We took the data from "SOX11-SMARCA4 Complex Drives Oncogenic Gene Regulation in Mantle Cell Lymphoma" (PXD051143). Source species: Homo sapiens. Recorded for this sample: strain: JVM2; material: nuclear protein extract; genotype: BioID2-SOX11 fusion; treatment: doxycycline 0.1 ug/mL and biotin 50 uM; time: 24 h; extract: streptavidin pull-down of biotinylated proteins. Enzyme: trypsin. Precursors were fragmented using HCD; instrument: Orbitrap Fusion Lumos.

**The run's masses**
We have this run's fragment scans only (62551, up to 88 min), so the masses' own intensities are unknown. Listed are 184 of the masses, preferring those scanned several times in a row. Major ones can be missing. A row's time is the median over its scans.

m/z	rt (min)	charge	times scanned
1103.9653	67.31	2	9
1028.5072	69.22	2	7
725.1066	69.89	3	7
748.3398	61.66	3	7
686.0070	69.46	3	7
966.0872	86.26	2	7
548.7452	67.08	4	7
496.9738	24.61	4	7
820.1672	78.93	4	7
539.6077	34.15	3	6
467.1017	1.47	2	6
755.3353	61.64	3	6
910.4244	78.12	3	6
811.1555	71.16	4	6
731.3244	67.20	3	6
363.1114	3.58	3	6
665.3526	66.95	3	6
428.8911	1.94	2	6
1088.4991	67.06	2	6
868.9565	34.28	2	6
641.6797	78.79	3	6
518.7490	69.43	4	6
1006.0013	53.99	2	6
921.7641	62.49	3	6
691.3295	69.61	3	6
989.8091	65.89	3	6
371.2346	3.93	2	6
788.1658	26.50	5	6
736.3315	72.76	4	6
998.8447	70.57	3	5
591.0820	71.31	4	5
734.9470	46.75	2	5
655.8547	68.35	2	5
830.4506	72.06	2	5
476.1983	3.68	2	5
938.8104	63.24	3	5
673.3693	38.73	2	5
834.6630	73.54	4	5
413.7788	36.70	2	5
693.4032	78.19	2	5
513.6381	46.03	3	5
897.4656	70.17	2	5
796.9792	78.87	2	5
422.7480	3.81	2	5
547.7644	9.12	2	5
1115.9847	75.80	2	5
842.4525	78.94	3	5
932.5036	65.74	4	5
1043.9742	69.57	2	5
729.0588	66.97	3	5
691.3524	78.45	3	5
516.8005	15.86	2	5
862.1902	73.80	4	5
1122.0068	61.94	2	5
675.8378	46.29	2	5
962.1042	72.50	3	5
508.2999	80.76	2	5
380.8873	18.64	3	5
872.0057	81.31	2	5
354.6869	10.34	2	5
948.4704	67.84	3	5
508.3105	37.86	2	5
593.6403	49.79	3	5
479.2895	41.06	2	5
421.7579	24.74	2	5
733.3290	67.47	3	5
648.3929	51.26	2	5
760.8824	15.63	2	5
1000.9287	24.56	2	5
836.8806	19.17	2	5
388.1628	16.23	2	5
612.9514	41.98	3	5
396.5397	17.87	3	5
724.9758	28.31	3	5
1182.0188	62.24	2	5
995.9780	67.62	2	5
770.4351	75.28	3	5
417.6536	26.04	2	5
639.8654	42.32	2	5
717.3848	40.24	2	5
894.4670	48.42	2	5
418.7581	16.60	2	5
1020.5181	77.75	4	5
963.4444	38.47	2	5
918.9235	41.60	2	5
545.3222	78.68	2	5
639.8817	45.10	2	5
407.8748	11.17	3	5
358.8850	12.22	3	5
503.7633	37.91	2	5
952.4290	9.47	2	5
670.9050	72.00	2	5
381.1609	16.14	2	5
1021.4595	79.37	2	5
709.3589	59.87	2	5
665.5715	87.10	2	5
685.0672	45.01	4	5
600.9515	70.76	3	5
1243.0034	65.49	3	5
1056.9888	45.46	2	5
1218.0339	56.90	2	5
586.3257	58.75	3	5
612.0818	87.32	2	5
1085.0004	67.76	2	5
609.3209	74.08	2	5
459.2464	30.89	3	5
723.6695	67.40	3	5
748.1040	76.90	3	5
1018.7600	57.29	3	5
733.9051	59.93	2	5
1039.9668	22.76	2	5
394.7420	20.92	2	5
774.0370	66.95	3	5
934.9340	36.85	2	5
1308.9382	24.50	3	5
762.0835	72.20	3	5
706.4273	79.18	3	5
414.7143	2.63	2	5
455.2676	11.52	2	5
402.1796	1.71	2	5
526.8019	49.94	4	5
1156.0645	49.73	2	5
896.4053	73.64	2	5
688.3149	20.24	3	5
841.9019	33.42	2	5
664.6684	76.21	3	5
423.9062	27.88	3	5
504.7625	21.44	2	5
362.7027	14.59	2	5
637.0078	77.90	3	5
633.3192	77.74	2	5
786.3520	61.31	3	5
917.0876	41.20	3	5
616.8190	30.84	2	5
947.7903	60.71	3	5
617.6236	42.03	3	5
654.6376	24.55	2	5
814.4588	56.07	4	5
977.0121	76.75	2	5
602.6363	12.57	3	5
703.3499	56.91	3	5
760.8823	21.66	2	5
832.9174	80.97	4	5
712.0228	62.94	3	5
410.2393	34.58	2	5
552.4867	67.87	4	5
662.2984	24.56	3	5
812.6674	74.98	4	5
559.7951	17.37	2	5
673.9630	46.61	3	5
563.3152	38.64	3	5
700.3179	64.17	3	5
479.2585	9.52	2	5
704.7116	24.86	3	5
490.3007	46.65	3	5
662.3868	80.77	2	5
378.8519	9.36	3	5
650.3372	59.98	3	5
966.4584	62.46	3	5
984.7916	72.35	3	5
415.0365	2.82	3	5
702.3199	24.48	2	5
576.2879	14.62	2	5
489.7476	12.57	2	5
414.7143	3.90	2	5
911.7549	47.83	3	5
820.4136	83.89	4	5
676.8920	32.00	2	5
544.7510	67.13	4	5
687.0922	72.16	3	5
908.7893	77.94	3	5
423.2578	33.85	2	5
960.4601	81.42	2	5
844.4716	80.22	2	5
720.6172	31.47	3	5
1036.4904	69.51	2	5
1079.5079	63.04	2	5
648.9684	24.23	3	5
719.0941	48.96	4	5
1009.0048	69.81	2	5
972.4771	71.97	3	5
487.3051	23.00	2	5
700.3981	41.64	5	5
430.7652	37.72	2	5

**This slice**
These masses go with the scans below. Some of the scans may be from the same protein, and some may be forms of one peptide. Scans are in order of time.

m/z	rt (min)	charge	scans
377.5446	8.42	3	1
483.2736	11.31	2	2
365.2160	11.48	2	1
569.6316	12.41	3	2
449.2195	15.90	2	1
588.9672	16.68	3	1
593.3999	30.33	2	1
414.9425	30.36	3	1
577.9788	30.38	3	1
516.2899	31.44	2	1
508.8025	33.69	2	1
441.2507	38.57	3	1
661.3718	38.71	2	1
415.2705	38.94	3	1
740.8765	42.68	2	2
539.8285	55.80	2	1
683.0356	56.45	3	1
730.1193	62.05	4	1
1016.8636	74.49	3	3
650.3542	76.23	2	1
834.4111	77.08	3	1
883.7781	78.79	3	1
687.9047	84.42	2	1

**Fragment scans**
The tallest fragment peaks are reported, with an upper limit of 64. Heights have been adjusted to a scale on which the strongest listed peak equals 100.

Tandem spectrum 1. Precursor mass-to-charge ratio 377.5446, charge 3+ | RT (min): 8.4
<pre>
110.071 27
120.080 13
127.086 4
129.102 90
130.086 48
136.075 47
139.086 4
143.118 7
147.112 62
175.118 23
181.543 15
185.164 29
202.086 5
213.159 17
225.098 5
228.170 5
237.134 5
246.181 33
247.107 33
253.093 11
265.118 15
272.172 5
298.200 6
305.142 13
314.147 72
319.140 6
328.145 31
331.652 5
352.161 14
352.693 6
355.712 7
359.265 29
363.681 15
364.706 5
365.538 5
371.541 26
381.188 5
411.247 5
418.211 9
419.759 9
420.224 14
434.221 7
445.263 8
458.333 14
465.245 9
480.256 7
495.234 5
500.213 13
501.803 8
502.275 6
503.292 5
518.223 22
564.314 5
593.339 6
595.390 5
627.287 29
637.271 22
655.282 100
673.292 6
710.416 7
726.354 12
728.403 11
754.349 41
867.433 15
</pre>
Interpreted peaks:
147.112: y1
246.181: y2
359.265: y3
458.333: y4
595.390: y5
298.200: y5++
710.416: y6
355.712: y6++
419.759: y7++
673.292: b5
129.102: y1-H2O
130.086: y1-NH3
228.170: y2-H2O
411.247: y7-NH3++
518.223: b4-H2O
655.282: b5-H2O
328.145: b5-H2O++
754.349: b6-H2O
867.433: b7-H2O
434.221: b7-H2O++
265.118: a2
371.541: precursor-H2O+++
185.164: internal-VL-CO
213.159: internal-VL
225.098: internal-DH-CO
237.134: internal-HV
253.093: internal-DH
352.161: internal-DHV
381.188: internal-KDH
465.245: internal-DHVL
480.256: internal-KDHV
110.071: imm. H
136.075: imm. Y
Peptide: EYKDHVLVK
Estimated confidence: 99%
Could also be: none close

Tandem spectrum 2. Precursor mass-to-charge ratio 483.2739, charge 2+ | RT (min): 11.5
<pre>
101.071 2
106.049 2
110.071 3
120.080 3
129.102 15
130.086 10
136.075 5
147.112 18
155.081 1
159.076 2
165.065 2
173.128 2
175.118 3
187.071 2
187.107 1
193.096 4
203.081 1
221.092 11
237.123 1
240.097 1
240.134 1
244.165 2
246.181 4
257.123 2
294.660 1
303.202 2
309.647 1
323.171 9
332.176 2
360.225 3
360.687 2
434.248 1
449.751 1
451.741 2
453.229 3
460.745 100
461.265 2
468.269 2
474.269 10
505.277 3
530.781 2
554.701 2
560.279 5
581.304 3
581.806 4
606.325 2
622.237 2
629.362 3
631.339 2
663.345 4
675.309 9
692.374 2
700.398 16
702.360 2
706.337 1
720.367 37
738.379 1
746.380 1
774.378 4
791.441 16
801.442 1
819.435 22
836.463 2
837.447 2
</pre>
Interpreted peaks:
147.112: y1
246.181: y2
303.202: y3
360.225: y4
606.325: b5
663.345: b6
332.176: b6++
720.367: b7
360.687: b7++
819.435: b8
129.102: y1-H2O
130.086: y1-NH3
294.660: b5-H2O++
323.171: b6-H2O++
702.360: b7-H2O
692.374: a7
791.441: a8
474.269: precursor-H2O++
101.071: imm. Q
136.075: imm. Y
Peptide: VQKYSGGVK
Estimated confidence: 90%
Could also be: none close

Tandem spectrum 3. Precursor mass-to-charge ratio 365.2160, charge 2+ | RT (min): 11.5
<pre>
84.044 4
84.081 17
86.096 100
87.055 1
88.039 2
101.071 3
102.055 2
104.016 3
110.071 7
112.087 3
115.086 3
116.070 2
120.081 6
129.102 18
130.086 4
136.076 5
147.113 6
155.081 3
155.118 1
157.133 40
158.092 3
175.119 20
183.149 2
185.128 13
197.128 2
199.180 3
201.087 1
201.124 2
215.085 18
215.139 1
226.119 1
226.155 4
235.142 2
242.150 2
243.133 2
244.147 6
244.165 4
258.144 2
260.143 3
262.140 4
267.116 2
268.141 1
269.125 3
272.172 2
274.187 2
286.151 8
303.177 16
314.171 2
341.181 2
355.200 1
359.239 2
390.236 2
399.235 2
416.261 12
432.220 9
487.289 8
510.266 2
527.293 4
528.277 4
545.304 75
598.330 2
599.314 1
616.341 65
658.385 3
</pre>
Interpreted peaks:
175.119: y1
274.187: y2
416.261: y4
545.304: y5
658.385: y6
185.128: b2
314.171: b3
158.092: y1-NH3
399.235: y4-NH3
527.293: y5-H2O
528.277: y5-NH3
157.133: a2
201.087: internal-EA
215.139: internal-LE-CO
242.150: internal-AAV
243.133: internal-LE
84.044: imm. E-H2O
86.096: imm. L/I
102.055: imm. E
112.087: imm. R-NH3
Peptide: ALEAAVR
Estimated confidence: 95%
Could also be: none close

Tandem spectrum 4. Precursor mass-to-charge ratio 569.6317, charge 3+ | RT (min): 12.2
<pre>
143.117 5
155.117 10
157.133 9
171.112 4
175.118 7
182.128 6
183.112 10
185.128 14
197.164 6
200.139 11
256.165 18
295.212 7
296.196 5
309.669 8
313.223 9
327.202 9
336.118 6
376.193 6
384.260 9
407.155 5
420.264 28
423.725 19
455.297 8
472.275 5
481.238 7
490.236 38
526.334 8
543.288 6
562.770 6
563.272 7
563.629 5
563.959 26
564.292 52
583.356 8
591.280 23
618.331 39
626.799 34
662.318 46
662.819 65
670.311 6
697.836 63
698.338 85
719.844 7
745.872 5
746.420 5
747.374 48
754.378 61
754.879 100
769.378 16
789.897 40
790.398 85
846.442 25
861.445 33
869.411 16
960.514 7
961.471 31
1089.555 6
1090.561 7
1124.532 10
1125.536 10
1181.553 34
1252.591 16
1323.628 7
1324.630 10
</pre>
Interpreted peaks:
175.118: y1
376.193: y3
490.236: y4
618.331: y5
309.669: y5++
747.374: y6
846.442: y7
423.725: y7++
961.471: y8
481.238: y8++
1124.532: y9
562.770: y9++
1181.553: y10
591.280: y10++
1252.591: y11
626.799: y11++
1323.628: y12
662.318: y12++
697.836: y13++
754.378: y14++
789.897: y15++
200.139: b2
313.223: b3
384.260: b4
455.297: b5
526.334: b6
583.356: b7
746.420: b8
861.445: b9
960.514: b10
1089.555: b11
745.872: y14-NH3++
182.128: b2-H2O
183.112: b2-NH3
295.212: b3-H2O
296.196: b3-NH3
563.629: precursor-H2O+++
563.959: precursor-NH3+++
157.133: internal-AL-CO
185.128: internal-AL
256.165: internal-ALA
327.202: internal-ALAA
336.118: internal-GYD
407.155: internal-AGYD
563.272: y9++ iso1
662.819: y12++ iso1
698.338: y13++ iso1
754.879: y14++ iso1
1090.561: b11 iso1
1125.536: y9 iso1
1324.630: y12 iso1
Peptide: KALAAAGYDVEKNNSR
Estimated confidence: 99%
Could also be: none close

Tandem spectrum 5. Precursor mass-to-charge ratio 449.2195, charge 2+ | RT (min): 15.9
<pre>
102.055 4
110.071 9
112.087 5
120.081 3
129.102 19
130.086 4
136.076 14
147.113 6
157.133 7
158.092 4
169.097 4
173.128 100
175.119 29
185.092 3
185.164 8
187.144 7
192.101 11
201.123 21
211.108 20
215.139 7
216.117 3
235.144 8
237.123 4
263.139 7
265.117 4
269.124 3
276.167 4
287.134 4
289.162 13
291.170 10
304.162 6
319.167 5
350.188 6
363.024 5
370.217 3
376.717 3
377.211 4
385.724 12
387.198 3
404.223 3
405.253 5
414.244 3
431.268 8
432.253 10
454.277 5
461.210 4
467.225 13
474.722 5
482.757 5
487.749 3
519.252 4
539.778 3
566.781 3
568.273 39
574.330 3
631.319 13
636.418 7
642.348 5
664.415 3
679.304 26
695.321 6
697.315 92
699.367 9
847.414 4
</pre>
Interpreted peaks:
175.119: y1
304.162: y2
467.225: y3
568.273: y4
697.315: y5
201.123: b2
158.092: y1-NH3
287.134: y2-NH3
679.304: y5-H2O
173.128: a2
237.123: internal-TY-CO
265.117: internal-TY
102.055: imm. E
112.087: imm. R-NH3
136.076: imm. Y
Peptide: SLETYER
Estimated confidence: 99%
Could also be: none close

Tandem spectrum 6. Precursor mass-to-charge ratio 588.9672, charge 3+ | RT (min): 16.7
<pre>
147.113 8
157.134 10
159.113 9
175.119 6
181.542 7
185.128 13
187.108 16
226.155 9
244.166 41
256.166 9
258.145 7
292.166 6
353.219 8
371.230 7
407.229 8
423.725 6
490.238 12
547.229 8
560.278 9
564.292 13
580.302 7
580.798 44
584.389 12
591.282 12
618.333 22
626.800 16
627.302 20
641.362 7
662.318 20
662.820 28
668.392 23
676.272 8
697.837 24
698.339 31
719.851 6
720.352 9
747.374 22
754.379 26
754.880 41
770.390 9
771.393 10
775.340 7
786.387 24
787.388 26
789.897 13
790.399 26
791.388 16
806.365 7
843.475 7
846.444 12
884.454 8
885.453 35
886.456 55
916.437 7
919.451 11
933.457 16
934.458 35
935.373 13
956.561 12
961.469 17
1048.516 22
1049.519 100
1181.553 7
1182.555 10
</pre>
Against scan 4, the neutral mass is about 58.01 Da heavier. Recurring here: scan 4's y8, y10, y10++, y11++, y12++, y13++, y14++ and y15++. Moved by the same mass: that scan's b2 to 258.145, b3 to 371.230, b7 to 641.362, b9 to 919.451.
Interpreted peaks:
175.119: y1
490.238: y4
618.333: y5
747.374: y6
846.444: y7
423.725: y7++
961.469: y8
1181.553: y10
591.282: y10++
626.800: y11++
662.318: y12++
697.837: y13++
754.379: y14++
789.897: y15++
258.145: b2
371.230: b3
641.362: b7
919.451: b9
353.219: b3-H2O
159.113: a1
256.166: internal-ALA
627.302: y11++ iso1
662.820: y12++ iso1
698.339: y13++ iso1
754.880: y14++ iso1
1182.555: y10 iso1
Peptide: K(+58.01)ALAAAGYDVEKNNSR
Estimated confidence: 75%
Could also be: none of these 25%

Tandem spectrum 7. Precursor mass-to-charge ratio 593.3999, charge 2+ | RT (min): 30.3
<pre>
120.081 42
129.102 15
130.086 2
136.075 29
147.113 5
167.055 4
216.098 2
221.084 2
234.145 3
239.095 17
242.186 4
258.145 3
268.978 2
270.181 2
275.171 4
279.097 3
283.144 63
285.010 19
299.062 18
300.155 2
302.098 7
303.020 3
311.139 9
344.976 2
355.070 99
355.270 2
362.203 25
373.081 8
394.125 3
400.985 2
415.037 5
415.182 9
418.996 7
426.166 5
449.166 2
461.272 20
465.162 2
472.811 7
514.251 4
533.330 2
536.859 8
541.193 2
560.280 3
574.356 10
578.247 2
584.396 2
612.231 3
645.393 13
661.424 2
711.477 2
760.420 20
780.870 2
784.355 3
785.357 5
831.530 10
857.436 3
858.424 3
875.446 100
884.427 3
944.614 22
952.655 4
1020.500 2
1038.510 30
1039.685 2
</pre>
Interpreted peaks:
147.113: y1
234.145: y2
533.330: y5
661.424: y6
831.530: y8
944.614: y9
472.811: y9++
536.859: y10++
242.186: b2
355.270: b3
952.655: b9
1039.685: b10
129.102: y1-H2O
130.086: y1-NH3
584.396: precursor-H2O++
Peptide: IKLGLKSLVSK
Estimated confidence: 60%
Could also be: IKLGIKSLVSK 30%
Leucine and isoleucine cannot be told apart here.
Likely co-fragmented peptide: FYDDAIVSQK (2+, m/z 593.29): y2 275.171, b2 311.139, y3 362.203, b3 426.166, y4 461.272, b4 541.193, y5 574.356, b5 612.231, y6 645.393, y7 760.420, y8 875.446, y9 1038.510

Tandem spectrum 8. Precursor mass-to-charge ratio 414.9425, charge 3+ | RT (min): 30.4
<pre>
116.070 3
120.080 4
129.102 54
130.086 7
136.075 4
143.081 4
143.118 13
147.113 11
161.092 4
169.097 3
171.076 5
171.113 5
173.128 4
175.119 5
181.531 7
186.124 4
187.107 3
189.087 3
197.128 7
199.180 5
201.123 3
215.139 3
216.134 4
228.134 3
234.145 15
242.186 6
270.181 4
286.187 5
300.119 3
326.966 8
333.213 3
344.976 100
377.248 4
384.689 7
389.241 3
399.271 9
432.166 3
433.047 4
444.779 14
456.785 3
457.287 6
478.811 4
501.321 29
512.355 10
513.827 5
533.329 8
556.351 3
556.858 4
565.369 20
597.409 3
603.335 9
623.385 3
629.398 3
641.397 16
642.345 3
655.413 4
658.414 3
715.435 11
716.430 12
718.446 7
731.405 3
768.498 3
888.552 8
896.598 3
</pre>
Interpreted peaks:
147.113: y1
234.145: y2
333.213: y3
533.329: y5
718.446: y6
888.552: y8
444.779: y8++
501.321: y9++
565.369: y10++
377.248: y10+++
242.186: b2
129.102: y1-H2O
130.086: y1-NH3
216.134: y2-H2O
215.139: y4-NH3++
556.858: y10-NH3++
Peptide: IKLGLK(+57.02)SLVSK
Estimated confidence: 70%
Could also be: IKLGIK(+57.02)SLVSK 20%
Leucine and isoleucine cannot be told apart here.

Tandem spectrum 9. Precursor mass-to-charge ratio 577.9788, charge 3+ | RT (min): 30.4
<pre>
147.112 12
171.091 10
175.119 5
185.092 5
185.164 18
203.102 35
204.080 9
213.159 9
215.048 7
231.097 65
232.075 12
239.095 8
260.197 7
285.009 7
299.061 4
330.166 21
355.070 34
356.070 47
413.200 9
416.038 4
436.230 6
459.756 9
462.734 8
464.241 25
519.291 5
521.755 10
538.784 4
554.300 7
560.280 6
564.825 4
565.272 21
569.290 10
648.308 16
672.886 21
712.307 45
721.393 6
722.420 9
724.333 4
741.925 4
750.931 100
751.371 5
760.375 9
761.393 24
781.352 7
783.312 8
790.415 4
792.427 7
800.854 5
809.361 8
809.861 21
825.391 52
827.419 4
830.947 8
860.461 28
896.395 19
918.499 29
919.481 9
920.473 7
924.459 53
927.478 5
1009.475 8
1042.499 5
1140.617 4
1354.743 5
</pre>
Interpreted peaks:
147.112: y1
260.197: y2
721.393: y6
792.427: y7
672.886: y12++
722.420: y13++
750.931: y14++
830.947: y15++
554.300: y15+++
232.075: b2
827.419: b8
741.925: y14-H2O++
204.080: a2
Peptide: AC(+57.02)GVSRPVIAC(+71.04)SVTIK
Estimated confidence: 70%
Could also be: none of these 30%

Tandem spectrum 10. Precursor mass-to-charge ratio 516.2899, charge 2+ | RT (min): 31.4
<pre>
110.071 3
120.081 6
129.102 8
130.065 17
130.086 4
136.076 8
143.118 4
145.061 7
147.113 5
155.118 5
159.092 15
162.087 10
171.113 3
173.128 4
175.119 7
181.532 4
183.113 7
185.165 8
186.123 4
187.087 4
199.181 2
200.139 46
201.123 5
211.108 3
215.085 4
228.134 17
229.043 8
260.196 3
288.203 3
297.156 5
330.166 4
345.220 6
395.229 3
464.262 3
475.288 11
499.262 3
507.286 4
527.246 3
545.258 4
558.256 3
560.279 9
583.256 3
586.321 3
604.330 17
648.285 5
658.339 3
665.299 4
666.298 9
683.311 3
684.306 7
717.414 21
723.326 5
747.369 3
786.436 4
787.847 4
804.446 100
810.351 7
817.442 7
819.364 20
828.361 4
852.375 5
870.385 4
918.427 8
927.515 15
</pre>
Interpreted peaks:
147.113: y1
260.196: y2
475.288: y4
604.330: y5
717.414: y6
804.446: y7
228.134: b2
129.102: y1-H2O
130.086: y1-NH3
586.321: y5-H2O
786.436: y7-H2O
211.108: b2-NH3
297.156: b3-H2O
200.139: a2
507.286: precursor-H2O++
173.128: internal-LS-CO
183.113: internal-LS-H2O
201.123: internal-LS
330.166: internal-SLE
Peptide: NLSLESQIK
Estimated confidence: 99%
Could also be: none close

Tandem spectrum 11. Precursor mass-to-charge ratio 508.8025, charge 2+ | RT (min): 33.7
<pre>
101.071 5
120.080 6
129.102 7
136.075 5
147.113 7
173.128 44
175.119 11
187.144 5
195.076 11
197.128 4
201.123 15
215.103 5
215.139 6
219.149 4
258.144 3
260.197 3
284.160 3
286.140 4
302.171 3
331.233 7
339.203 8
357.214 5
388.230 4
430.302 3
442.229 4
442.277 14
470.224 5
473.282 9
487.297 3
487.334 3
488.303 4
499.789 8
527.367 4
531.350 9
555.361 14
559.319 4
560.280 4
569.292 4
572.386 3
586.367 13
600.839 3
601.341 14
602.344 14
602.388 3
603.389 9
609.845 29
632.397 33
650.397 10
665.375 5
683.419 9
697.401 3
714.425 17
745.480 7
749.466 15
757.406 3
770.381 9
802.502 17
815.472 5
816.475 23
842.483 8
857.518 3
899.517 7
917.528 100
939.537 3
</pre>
Interpreted peaks:
147.113: y1
260.197: y2
331.233: y3
602.344: y6
816.475: y8
917.528: y9
201.123: b2
757.406: b8
129.102: y1-H2O
899.517: y9-H2O
173.128: a2
357.214: internal-LTAA
Peptide: VTLTAAEALK
Estimated confidence: 85%
Could also be: SLTLNVVNR as its M+1 isotope 10%; VTTLAAEALK 5%
Likely co-fragmented peptide: RTLALQQQLQAVR (3+, m/z 508.97): y1 175.119, b4 442.277, y4 473.282, b5 555.361, y5 586.367, b6 683.419, y6 714.425, y7 842.483, b8 939.537

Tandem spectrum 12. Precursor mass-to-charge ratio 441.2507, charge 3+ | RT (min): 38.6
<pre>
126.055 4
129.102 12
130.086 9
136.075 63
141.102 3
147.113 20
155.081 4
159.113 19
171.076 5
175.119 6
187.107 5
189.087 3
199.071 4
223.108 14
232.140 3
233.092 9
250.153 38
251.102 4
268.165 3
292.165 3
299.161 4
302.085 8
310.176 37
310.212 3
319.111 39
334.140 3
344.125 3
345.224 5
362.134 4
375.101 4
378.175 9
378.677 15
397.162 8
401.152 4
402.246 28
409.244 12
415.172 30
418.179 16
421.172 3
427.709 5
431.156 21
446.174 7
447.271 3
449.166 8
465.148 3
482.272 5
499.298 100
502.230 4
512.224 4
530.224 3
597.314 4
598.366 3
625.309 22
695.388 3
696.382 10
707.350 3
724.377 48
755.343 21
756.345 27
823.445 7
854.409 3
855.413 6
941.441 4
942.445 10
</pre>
Interpreted peaks:
175.119: y1
232.140: y2
345.224: y3
402.246: y4
499.298: y5
250.153: y5++
598.366: y6
415.172: b3
512.224: b4
625.309: b5
724.377: b6
823.445: b7
482.272: y5-NH3
397.162: b3-H2O
707.350: b6-NH3
597.314: a5
696.382: a6
155.081: internal-PG
268.165: internal-PGL
310.212: internal-PIV
447.271: internal-HPIV
136.075: imm. Y
Peptide: NYHPIVVPGLGR
Estimated confidence: 99%
Could also be: none close

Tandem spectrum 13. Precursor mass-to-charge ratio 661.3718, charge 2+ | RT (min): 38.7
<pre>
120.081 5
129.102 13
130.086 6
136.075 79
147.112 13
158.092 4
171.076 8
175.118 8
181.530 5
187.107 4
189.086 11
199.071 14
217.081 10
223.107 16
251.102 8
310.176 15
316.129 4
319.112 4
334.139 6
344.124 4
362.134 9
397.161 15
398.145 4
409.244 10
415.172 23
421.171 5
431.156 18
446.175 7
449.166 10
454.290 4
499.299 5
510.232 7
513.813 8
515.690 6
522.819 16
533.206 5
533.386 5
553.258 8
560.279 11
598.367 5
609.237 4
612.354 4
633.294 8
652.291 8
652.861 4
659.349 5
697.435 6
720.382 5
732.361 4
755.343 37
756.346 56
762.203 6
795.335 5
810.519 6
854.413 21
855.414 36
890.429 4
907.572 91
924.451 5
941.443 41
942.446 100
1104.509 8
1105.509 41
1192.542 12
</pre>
The same neutral mass as scan 12, at another charge and at about the same time. The peaks in common include that scan's b3, y1, y5 and y6.
Interpreted peaks:
175.118: y1
499.299: y5
598.367: y6
697.435: y7
810.519: y8
907.572: y9
454.290: y9++
522.819: y10++
415.172: b3
158.092: y1-NH3
397.161: b3-H2O
398.145: b3-NH3
652.861: precursor-NH3++
136.075: imm. Y
Peptide: NYHPIVVPGLGR
Estimated confidence: 99%
Could also be: none close

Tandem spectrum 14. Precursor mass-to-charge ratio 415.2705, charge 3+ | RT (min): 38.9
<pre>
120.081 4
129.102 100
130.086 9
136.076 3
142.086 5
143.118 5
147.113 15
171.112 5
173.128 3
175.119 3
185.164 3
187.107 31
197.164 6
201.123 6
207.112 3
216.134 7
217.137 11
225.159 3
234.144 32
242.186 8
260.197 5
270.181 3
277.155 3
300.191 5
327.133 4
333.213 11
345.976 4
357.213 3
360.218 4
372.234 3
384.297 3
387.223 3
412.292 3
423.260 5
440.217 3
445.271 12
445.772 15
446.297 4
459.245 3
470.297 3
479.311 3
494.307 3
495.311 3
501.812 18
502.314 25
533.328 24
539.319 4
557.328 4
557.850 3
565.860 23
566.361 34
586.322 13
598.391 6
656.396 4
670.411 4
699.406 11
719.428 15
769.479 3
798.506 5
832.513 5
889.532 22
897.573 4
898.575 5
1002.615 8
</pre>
Interpreted peaks:
147.113: y1
234.144: y2
333.213: y3
446.297: y4
533.328: y5
719.428: y6
360.218: y6++
832.513: y7
889.532: y8
445.271: y8++
1002.615: y9
501.812: y9++
565.860: y10++
242.186: b2
412.292: b4
798.506: b7
129.102: y1-H2O
130.086: y1-NH3
216.134: y2-H2O
225.159: b2-NH3
384.297: a4
300.191: internal-SLV
357.213: internal-GLK(+58.01)
387.223: internal-LK(+58.01)S
470.297: internal-LGLK(+58.01)
Peptide: IKLGLK(+58.01)SLVSK
Estimated confidence: 60%
Could also be: IKLGIK(+58.01)SLVSK 15%; none of these 25%
Leucine and isoleucine cannot be told apart here.

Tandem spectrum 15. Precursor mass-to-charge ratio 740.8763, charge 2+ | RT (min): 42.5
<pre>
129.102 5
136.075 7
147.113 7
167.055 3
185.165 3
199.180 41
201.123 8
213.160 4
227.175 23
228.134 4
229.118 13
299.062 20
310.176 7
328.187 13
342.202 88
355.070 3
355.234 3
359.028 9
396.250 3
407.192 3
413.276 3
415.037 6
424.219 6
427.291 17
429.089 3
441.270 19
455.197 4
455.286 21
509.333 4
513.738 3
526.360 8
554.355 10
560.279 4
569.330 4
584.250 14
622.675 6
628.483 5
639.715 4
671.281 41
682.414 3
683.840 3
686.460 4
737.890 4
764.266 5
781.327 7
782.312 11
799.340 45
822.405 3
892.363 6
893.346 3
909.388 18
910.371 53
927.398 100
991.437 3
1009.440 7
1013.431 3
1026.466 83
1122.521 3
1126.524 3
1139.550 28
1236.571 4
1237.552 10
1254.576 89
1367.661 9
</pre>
Interpreted peaks:
147.113: y1
310.176: y2
424.219: y3
584.250: y4
671.281: y5
799.340: y6
927.398: y7
1026.466: y8
513.738: y8++
1139.550: y9
1254.576: y10
1367.661: y11
227.175: b2
342.202: b3
455.286: b4
554.355: b5
682.414: b6
129.102: y1-H2O
407.192: y3-NH3
781.327: y6-H2O
782.312: y6-NH3
909.388: y7-H2O
910.371: y7-NH3
455.197: y7-H2O++
1009.440: y8-NH3
1122.521: y9-NH3
1236.571: y10-H2O
1237.552: y10-NH3
199.180: a2
427.291: a4
526.360: a5
185.165: internal-LV-CO
201.123: internal-LD-CO
213.160: internal-LV
228.134: internal-VQ
229.118: internal-LD
328.187: internal-DLV
441.270: internal-LDLV
136.075: imm. Y
Peptide: LLDLVQQSC(+57.02)NYK
Estimated confidence: 99%
Could also be: none close

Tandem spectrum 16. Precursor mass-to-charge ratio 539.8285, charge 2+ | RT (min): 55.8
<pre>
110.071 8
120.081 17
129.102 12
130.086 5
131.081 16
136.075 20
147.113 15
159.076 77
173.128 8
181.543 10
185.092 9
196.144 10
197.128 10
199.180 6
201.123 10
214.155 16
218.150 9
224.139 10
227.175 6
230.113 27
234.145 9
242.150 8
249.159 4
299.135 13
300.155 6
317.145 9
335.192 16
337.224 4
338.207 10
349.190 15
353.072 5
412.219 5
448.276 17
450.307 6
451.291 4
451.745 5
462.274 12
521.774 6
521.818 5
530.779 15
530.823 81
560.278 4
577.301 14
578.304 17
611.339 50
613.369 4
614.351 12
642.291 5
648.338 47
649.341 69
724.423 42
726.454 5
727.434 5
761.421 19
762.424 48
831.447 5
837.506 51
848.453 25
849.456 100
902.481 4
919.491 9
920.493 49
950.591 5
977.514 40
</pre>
Interpreted peaks:
147.113: y1
234.145: y2
335.192: y3
448.276: y4
611.339: y5
724.423: y6
837.506: y7
950.591: y8
242.150: b2
129.102: y1-H2O
130.086: y1-NH3
224.139: b2-H2O
337.224: b3-H2O
338.207: b3-NH3
450.307: b4-H2O
451.291: b4-NH3
613.369: b5-H2O
614.351: b5-NH3
726.454: b6-H2O
727.434: b6-NH3
214.155: a2
530.823: precursor-H2O++
136.075: imm. Y
Peptide: QLLLYLTSK
Estimated confidence: 99%
Could also be: none close

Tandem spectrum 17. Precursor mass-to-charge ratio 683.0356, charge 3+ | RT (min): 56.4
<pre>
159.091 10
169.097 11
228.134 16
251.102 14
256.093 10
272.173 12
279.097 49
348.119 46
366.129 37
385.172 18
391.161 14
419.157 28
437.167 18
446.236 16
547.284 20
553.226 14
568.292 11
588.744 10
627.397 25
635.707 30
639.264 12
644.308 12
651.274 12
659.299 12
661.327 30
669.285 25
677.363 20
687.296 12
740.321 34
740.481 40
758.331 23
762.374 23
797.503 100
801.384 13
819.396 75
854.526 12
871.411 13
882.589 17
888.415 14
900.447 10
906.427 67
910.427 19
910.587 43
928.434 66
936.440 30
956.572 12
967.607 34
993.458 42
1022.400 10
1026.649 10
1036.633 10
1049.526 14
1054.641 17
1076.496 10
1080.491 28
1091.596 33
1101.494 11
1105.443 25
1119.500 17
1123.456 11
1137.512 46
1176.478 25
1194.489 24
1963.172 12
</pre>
Interpreted peaks:
272.173: y2
446.236: y4
547.284: y5
661.327: y6
762.374: y7
819.396: y8
906.427: y9
993.458: y10
1080.491: y11
1137.512: y12
627.397: b5
740.481: b6
797.503: b7
910.587: b8
967.607: b9
1054.641: b10
801.384: y8-H2O
888.415: y9-H2O
1119.500: y12-H2O
1036.633: b10-H2O
882.589: a8
1026.649: a10
677.363: precursor-NH3+++
228.134: internal-GLG
Peptide: IRFPILGLGSSSGTNTSSPR
Estimated confidence: 99%
Could also be: none close

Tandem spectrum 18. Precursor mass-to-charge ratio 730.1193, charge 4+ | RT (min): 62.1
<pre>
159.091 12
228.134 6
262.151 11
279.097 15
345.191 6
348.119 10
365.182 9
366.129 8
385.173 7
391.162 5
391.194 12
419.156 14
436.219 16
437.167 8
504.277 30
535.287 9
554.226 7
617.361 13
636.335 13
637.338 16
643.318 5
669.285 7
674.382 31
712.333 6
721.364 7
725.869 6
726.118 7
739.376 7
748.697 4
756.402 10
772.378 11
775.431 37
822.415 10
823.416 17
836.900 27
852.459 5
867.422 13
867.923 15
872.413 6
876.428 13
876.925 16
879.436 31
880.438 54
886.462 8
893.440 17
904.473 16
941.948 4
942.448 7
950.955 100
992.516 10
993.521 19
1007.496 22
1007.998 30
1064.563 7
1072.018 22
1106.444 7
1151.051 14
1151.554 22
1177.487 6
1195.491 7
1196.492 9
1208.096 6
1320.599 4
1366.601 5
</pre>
Interpreted peaks:
262.151: y2
391.194: y3
504.277: y4
617.361: y5
674.382: y6
775.431: y7
904.473: y8
739.376: b6
852.459: b7
772.378: b12++
836.900: b13++
893.440: b14++
950.955: b15++
1007.496: b16++
1072.018: b17++
748.697: b18+++
1151.051: b19++
886.462: y8-H2O
721.364: b6-H2O
941.948: b15-H2O++
942.448: b15-NH3++
725.869: precursor-NH3++++
726.118: precursor-NH3++++ iso1
1007.998: b16++ iso1
1151.554: b19++ iso1
Peptide: ERPDLQLQDRYEEIDLETGILESR
Estimated confidence: 99%
Could also be: none close

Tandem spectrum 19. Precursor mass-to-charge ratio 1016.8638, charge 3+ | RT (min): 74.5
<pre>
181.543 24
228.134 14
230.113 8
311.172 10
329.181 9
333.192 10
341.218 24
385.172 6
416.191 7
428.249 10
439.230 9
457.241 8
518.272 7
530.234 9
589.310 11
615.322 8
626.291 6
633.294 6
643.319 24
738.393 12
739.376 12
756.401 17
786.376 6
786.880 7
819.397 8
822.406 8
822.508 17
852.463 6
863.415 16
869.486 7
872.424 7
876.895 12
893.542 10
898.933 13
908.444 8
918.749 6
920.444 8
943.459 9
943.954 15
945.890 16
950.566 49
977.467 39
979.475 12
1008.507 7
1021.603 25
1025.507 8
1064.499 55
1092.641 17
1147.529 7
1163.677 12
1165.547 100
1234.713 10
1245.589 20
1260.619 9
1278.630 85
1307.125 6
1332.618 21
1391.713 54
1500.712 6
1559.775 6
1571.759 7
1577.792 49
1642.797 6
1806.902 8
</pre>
Interpreted peaks:
341.218: y3
428.249: y4
822.508: y8
893.542: y9
950.566: y10
1021.603: y11
1092.641: y12
1163.677: y13
1234.713: y14
1025.507: b9
1245.589: b11
1332.618: b12
1500.712: b14
1571.759: b15
786.376: b15++
1642.797: b16
872.424: b17++
943.459: b19++
863.415: b17-H2O++
898.933: b18-H2O++
311.172: internal-PAAA
786.880: b15++ iso1
943.954: b19++ iso1
Peptide: RPSYSSSLFGYSPAAATAAAAAGAPALLSPPK
Estimated confidence: 99%
Could also be: none close
Likely co-fragmented peptide: INTQWLLTSGTTEANAWK (2+, m/z 1017.52): b2 228.134, b3 329.181, y2 333.192, b4 457.241, y4 518.272, y5 589.310, b5 643.319, b6 756.401, y7 819.397, b7 869.486, y8 920.444, y9 977.467, y10 1064.499, y11 1165.547, y12 1278.630, y13 1391.713, y14 1577.792, y16 1806.902

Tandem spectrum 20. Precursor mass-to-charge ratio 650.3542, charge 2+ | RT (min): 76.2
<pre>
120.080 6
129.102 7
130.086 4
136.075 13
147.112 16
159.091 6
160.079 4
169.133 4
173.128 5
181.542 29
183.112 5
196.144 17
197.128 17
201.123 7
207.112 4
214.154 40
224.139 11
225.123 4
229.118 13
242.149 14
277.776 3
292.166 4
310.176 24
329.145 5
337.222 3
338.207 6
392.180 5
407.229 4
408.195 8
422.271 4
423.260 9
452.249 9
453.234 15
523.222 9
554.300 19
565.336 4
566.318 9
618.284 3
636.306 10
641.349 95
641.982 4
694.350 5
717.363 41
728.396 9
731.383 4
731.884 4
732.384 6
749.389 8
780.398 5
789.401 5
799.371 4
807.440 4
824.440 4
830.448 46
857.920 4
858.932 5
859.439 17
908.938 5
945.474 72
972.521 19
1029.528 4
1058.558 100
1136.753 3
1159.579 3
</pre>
Interpreted peaks:
147.112: y1
310.176: y2
423.260: y3
554.300: y4
717.363: y5
830.448: y6
945.474: y7
1058.558: y8
242.149: b2
129.102: y1-H2O
130.086: y1-NH3
292.166: y2-H2O
224.139: b2-H2O
225.123: b2-NH3
337.222: b3-H2O
338.207: b3-NH3
452.249: b4-H2O
453.234: b4-NH3
565.336: b5-H2O
566.318: b5-NH3
728.396: b6-H2O
859.439: b7-H2O
972.521: b8-H2O
214.154: a2
641.349: precursor-H2O++
201.123: internal-LD-CO
229.118: internal-LD
392.180: internal-DLY
408.195: internal-LYM
523.222: internal-DLYM
136.075: imm. Y
Peptide: QILDLYMLYK
Estimated confidence: 99%
Could also be: none close

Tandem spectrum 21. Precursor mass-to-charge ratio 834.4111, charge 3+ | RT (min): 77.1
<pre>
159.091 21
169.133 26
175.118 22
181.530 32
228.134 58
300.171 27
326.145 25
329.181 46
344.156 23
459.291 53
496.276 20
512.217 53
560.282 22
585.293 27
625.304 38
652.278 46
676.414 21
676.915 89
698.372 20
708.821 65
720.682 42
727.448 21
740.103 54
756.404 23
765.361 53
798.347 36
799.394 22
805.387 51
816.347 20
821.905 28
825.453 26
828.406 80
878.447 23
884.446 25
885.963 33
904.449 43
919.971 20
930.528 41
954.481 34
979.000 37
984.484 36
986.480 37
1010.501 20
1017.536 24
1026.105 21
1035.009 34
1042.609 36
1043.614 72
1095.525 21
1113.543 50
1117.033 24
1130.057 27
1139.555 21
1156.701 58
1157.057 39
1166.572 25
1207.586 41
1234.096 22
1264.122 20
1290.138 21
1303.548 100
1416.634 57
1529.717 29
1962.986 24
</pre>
Interpreted peaks:
175.118: y1
585.293: y4
698.372: y5
1303.548: y10
652.278: y10++
1416.634: y11
708.821: y11++
1529.717: y12
765.361: y12++
821.905: y13++
878.447: y14++
986.480: y16++
1130.057: y19++
954.481: b9-H2O
828.406: precursor-H2O+++
Peptide: QNSSLSEIILISC(+57.02)ENDLHLC(+57.02)R
Estimated confidence: 99%
Could also be: none close

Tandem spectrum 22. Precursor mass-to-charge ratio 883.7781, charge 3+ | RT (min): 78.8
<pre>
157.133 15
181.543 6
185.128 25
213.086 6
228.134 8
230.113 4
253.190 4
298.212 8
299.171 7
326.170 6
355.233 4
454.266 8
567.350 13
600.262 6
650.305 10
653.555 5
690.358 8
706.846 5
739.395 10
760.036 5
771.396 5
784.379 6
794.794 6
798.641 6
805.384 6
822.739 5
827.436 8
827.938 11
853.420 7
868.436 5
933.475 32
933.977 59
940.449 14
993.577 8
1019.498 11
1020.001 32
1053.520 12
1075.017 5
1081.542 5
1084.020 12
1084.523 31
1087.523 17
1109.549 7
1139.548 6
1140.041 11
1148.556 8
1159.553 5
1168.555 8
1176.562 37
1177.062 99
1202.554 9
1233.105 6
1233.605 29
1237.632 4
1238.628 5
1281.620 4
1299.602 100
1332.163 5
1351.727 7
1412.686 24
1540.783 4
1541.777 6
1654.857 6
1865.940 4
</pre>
Interpreted peaks:
690.358: y5
853.420: y6
940.449: y7
1087.523: y8
1202.554: y9
1299.602: y10
650.305: y10++
1412.686: y11
706.846: y11++
1540.783: y12
827.436: y13++
1865.940: y15
933.475: y15++
1019.498: y17++
1084.020: y18++
1176.562: y20++
1233.105: y21++
185.128: b2
298.212: b3
355.233: b4
784.379: b8
1109.549: b11
1237.632: b12
1075.017: y18-H2O++
157.133: a2
213.086: internal-DP
299.171: internal-IGQ
326.170: internal-PDL
454.266: internal-PDLK
567.350: internal-PDLKL
827.938: y13++ iso1
933.977: y15++ iso1
1177.062: y20++ iso1
1238.628: b12 iso1
1541.777: y12 iso1
Peptide: ALIGQEGDPDLKLPDFSYC(+57.02)ILER
Estimated confidence: 99%
Could also be: none close

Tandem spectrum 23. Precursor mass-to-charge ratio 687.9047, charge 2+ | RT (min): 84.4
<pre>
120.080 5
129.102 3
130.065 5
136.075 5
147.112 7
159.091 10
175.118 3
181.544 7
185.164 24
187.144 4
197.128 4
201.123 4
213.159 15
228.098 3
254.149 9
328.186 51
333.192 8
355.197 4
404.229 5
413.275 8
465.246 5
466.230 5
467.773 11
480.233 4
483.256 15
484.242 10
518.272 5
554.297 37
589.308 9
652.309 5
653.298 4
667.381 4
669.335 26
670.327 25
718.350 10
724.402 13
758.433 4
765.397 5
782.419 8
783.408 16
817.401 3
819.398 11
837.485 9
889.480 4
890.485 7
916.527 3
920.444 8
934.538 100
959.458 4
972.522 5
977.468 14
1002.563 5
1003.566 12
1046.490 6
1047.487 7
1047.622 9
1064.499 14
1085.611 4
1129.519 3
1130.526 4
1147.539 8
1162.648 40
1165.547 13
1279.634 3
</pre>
Interpreted peaks:
147.112: y1
554.297: y4
667.381: y5
724.402: y6
837.485: y7
934.538: y8
467.773: y8++
1047.622: y9
1162.648: y10
213.159: b2
328.186: b3
129.102: y1-H2O
185.164: a2
120.080: imm. F
136.075: imm. Y
Peptide: LVDLPLGLPFYK
Estimated confidence: 99%
Could also be: none close

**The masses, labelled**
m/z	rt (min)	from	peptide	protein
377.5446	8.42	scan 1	EYKDHVLVK	GTF3C1
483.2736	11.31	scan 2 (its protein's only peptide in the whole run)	VQKYSGGVK	ADAM5 (rests on one peptide)
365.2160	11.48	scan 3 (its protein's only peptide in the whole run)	ALEAAVR	KCNS1 (or a close relative) (rests on one peptide)
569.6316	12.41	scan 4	KALAAAGYDVEKNNSR	H1-4 (or a close relative)
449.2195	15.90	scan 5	SLETYER	VPS72
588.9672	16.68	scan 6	K(+58.01)ALAAAGYDVEKNNSR (uncertain)	H1-4 (or a close relative), if the peptide is right
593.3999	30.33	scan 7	IKLGLKSLVSK (I or L uncertain)	H1-4 (or a close relative)
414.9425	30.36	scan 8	IKLGLK(+57.02)SLVSK (I or L uncertain)	H1-4 (or a close relative)
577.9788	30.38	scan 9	AC(+57.02)GVSRPVIAC(+71.04)SVTIK (uncertain)	SNU13, if the peptide is right
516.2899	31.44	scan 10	NLSLESQIK	OBI1
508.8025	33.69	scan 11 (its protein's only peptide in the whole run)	VTLTAAEALK	DYRK4 (rests on one peptide)
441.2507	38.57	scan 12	NYHPIVVPGLGR	GTF3C1
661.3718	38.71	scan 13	NYHPIVVPGLGR	GTF3C1
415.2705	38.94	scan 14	IKLGLK(+58.01)SLVSK (uncertain)	H1-4 (or a close relative), if the peptide is right
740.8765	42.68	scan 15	LLDLVQQSC(+57.02)NYK	SNU13
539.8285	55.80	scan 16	QLLLYLTSK	TRIP12
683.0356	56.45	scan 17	IRFPILGLGSSSGTNTSSPR	ARID3B
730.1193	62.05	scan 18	ERPDLQLQDRYEEIDLETGILESR	GTF3C1
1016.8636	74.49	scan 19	RPSYSSSLFGYSPAAATAAAAAGAPALLSPPK	ARID3B
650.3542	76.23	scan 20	QILDLYMLYK	ARID3B
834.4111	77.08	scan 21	QNSSLSEIILISC(+57.02)ENDLHLC(+57.02)R	PAXIP1
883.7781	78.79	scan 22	ALIGQEGDPDLKLPDFSYC(+57.02)ILER	GTF3C1
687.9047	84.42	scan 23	LVDLPLGLPFYK	TRIP12

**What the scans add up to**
- Scans 1, 12, 13, 18 and 22: 4 peptides of General transcription factor 3C polypeptide 1 (GTF3C1, Q12789). These scans cover residues 65-88, 161-183, 778-789 and 1458-1466 of its 2109 residues.
- Scans 4, 7 and 8: 2 peptides of Histone H1.4 (H1-4, P10412). These scans cover residues 64-90 of its 219 residues. Each could also come from a close relative. Scans 6 and 14 may belong here too.
- Scans 16 and 23: 2 peptides of E3 ubiquitin-protein ligase TRIP12 (TRIP12, Q14669). These scans cover residues 1166-1174 and 1713-1724 of its 1992 residues.
- Scans 17, 19 and 20: 3 peptides of AT-rich interactive domain-containing protein 3B (ARID3B, Q8IVW6). These scans cover residues 245-254 and 328-379 of its 561 residues.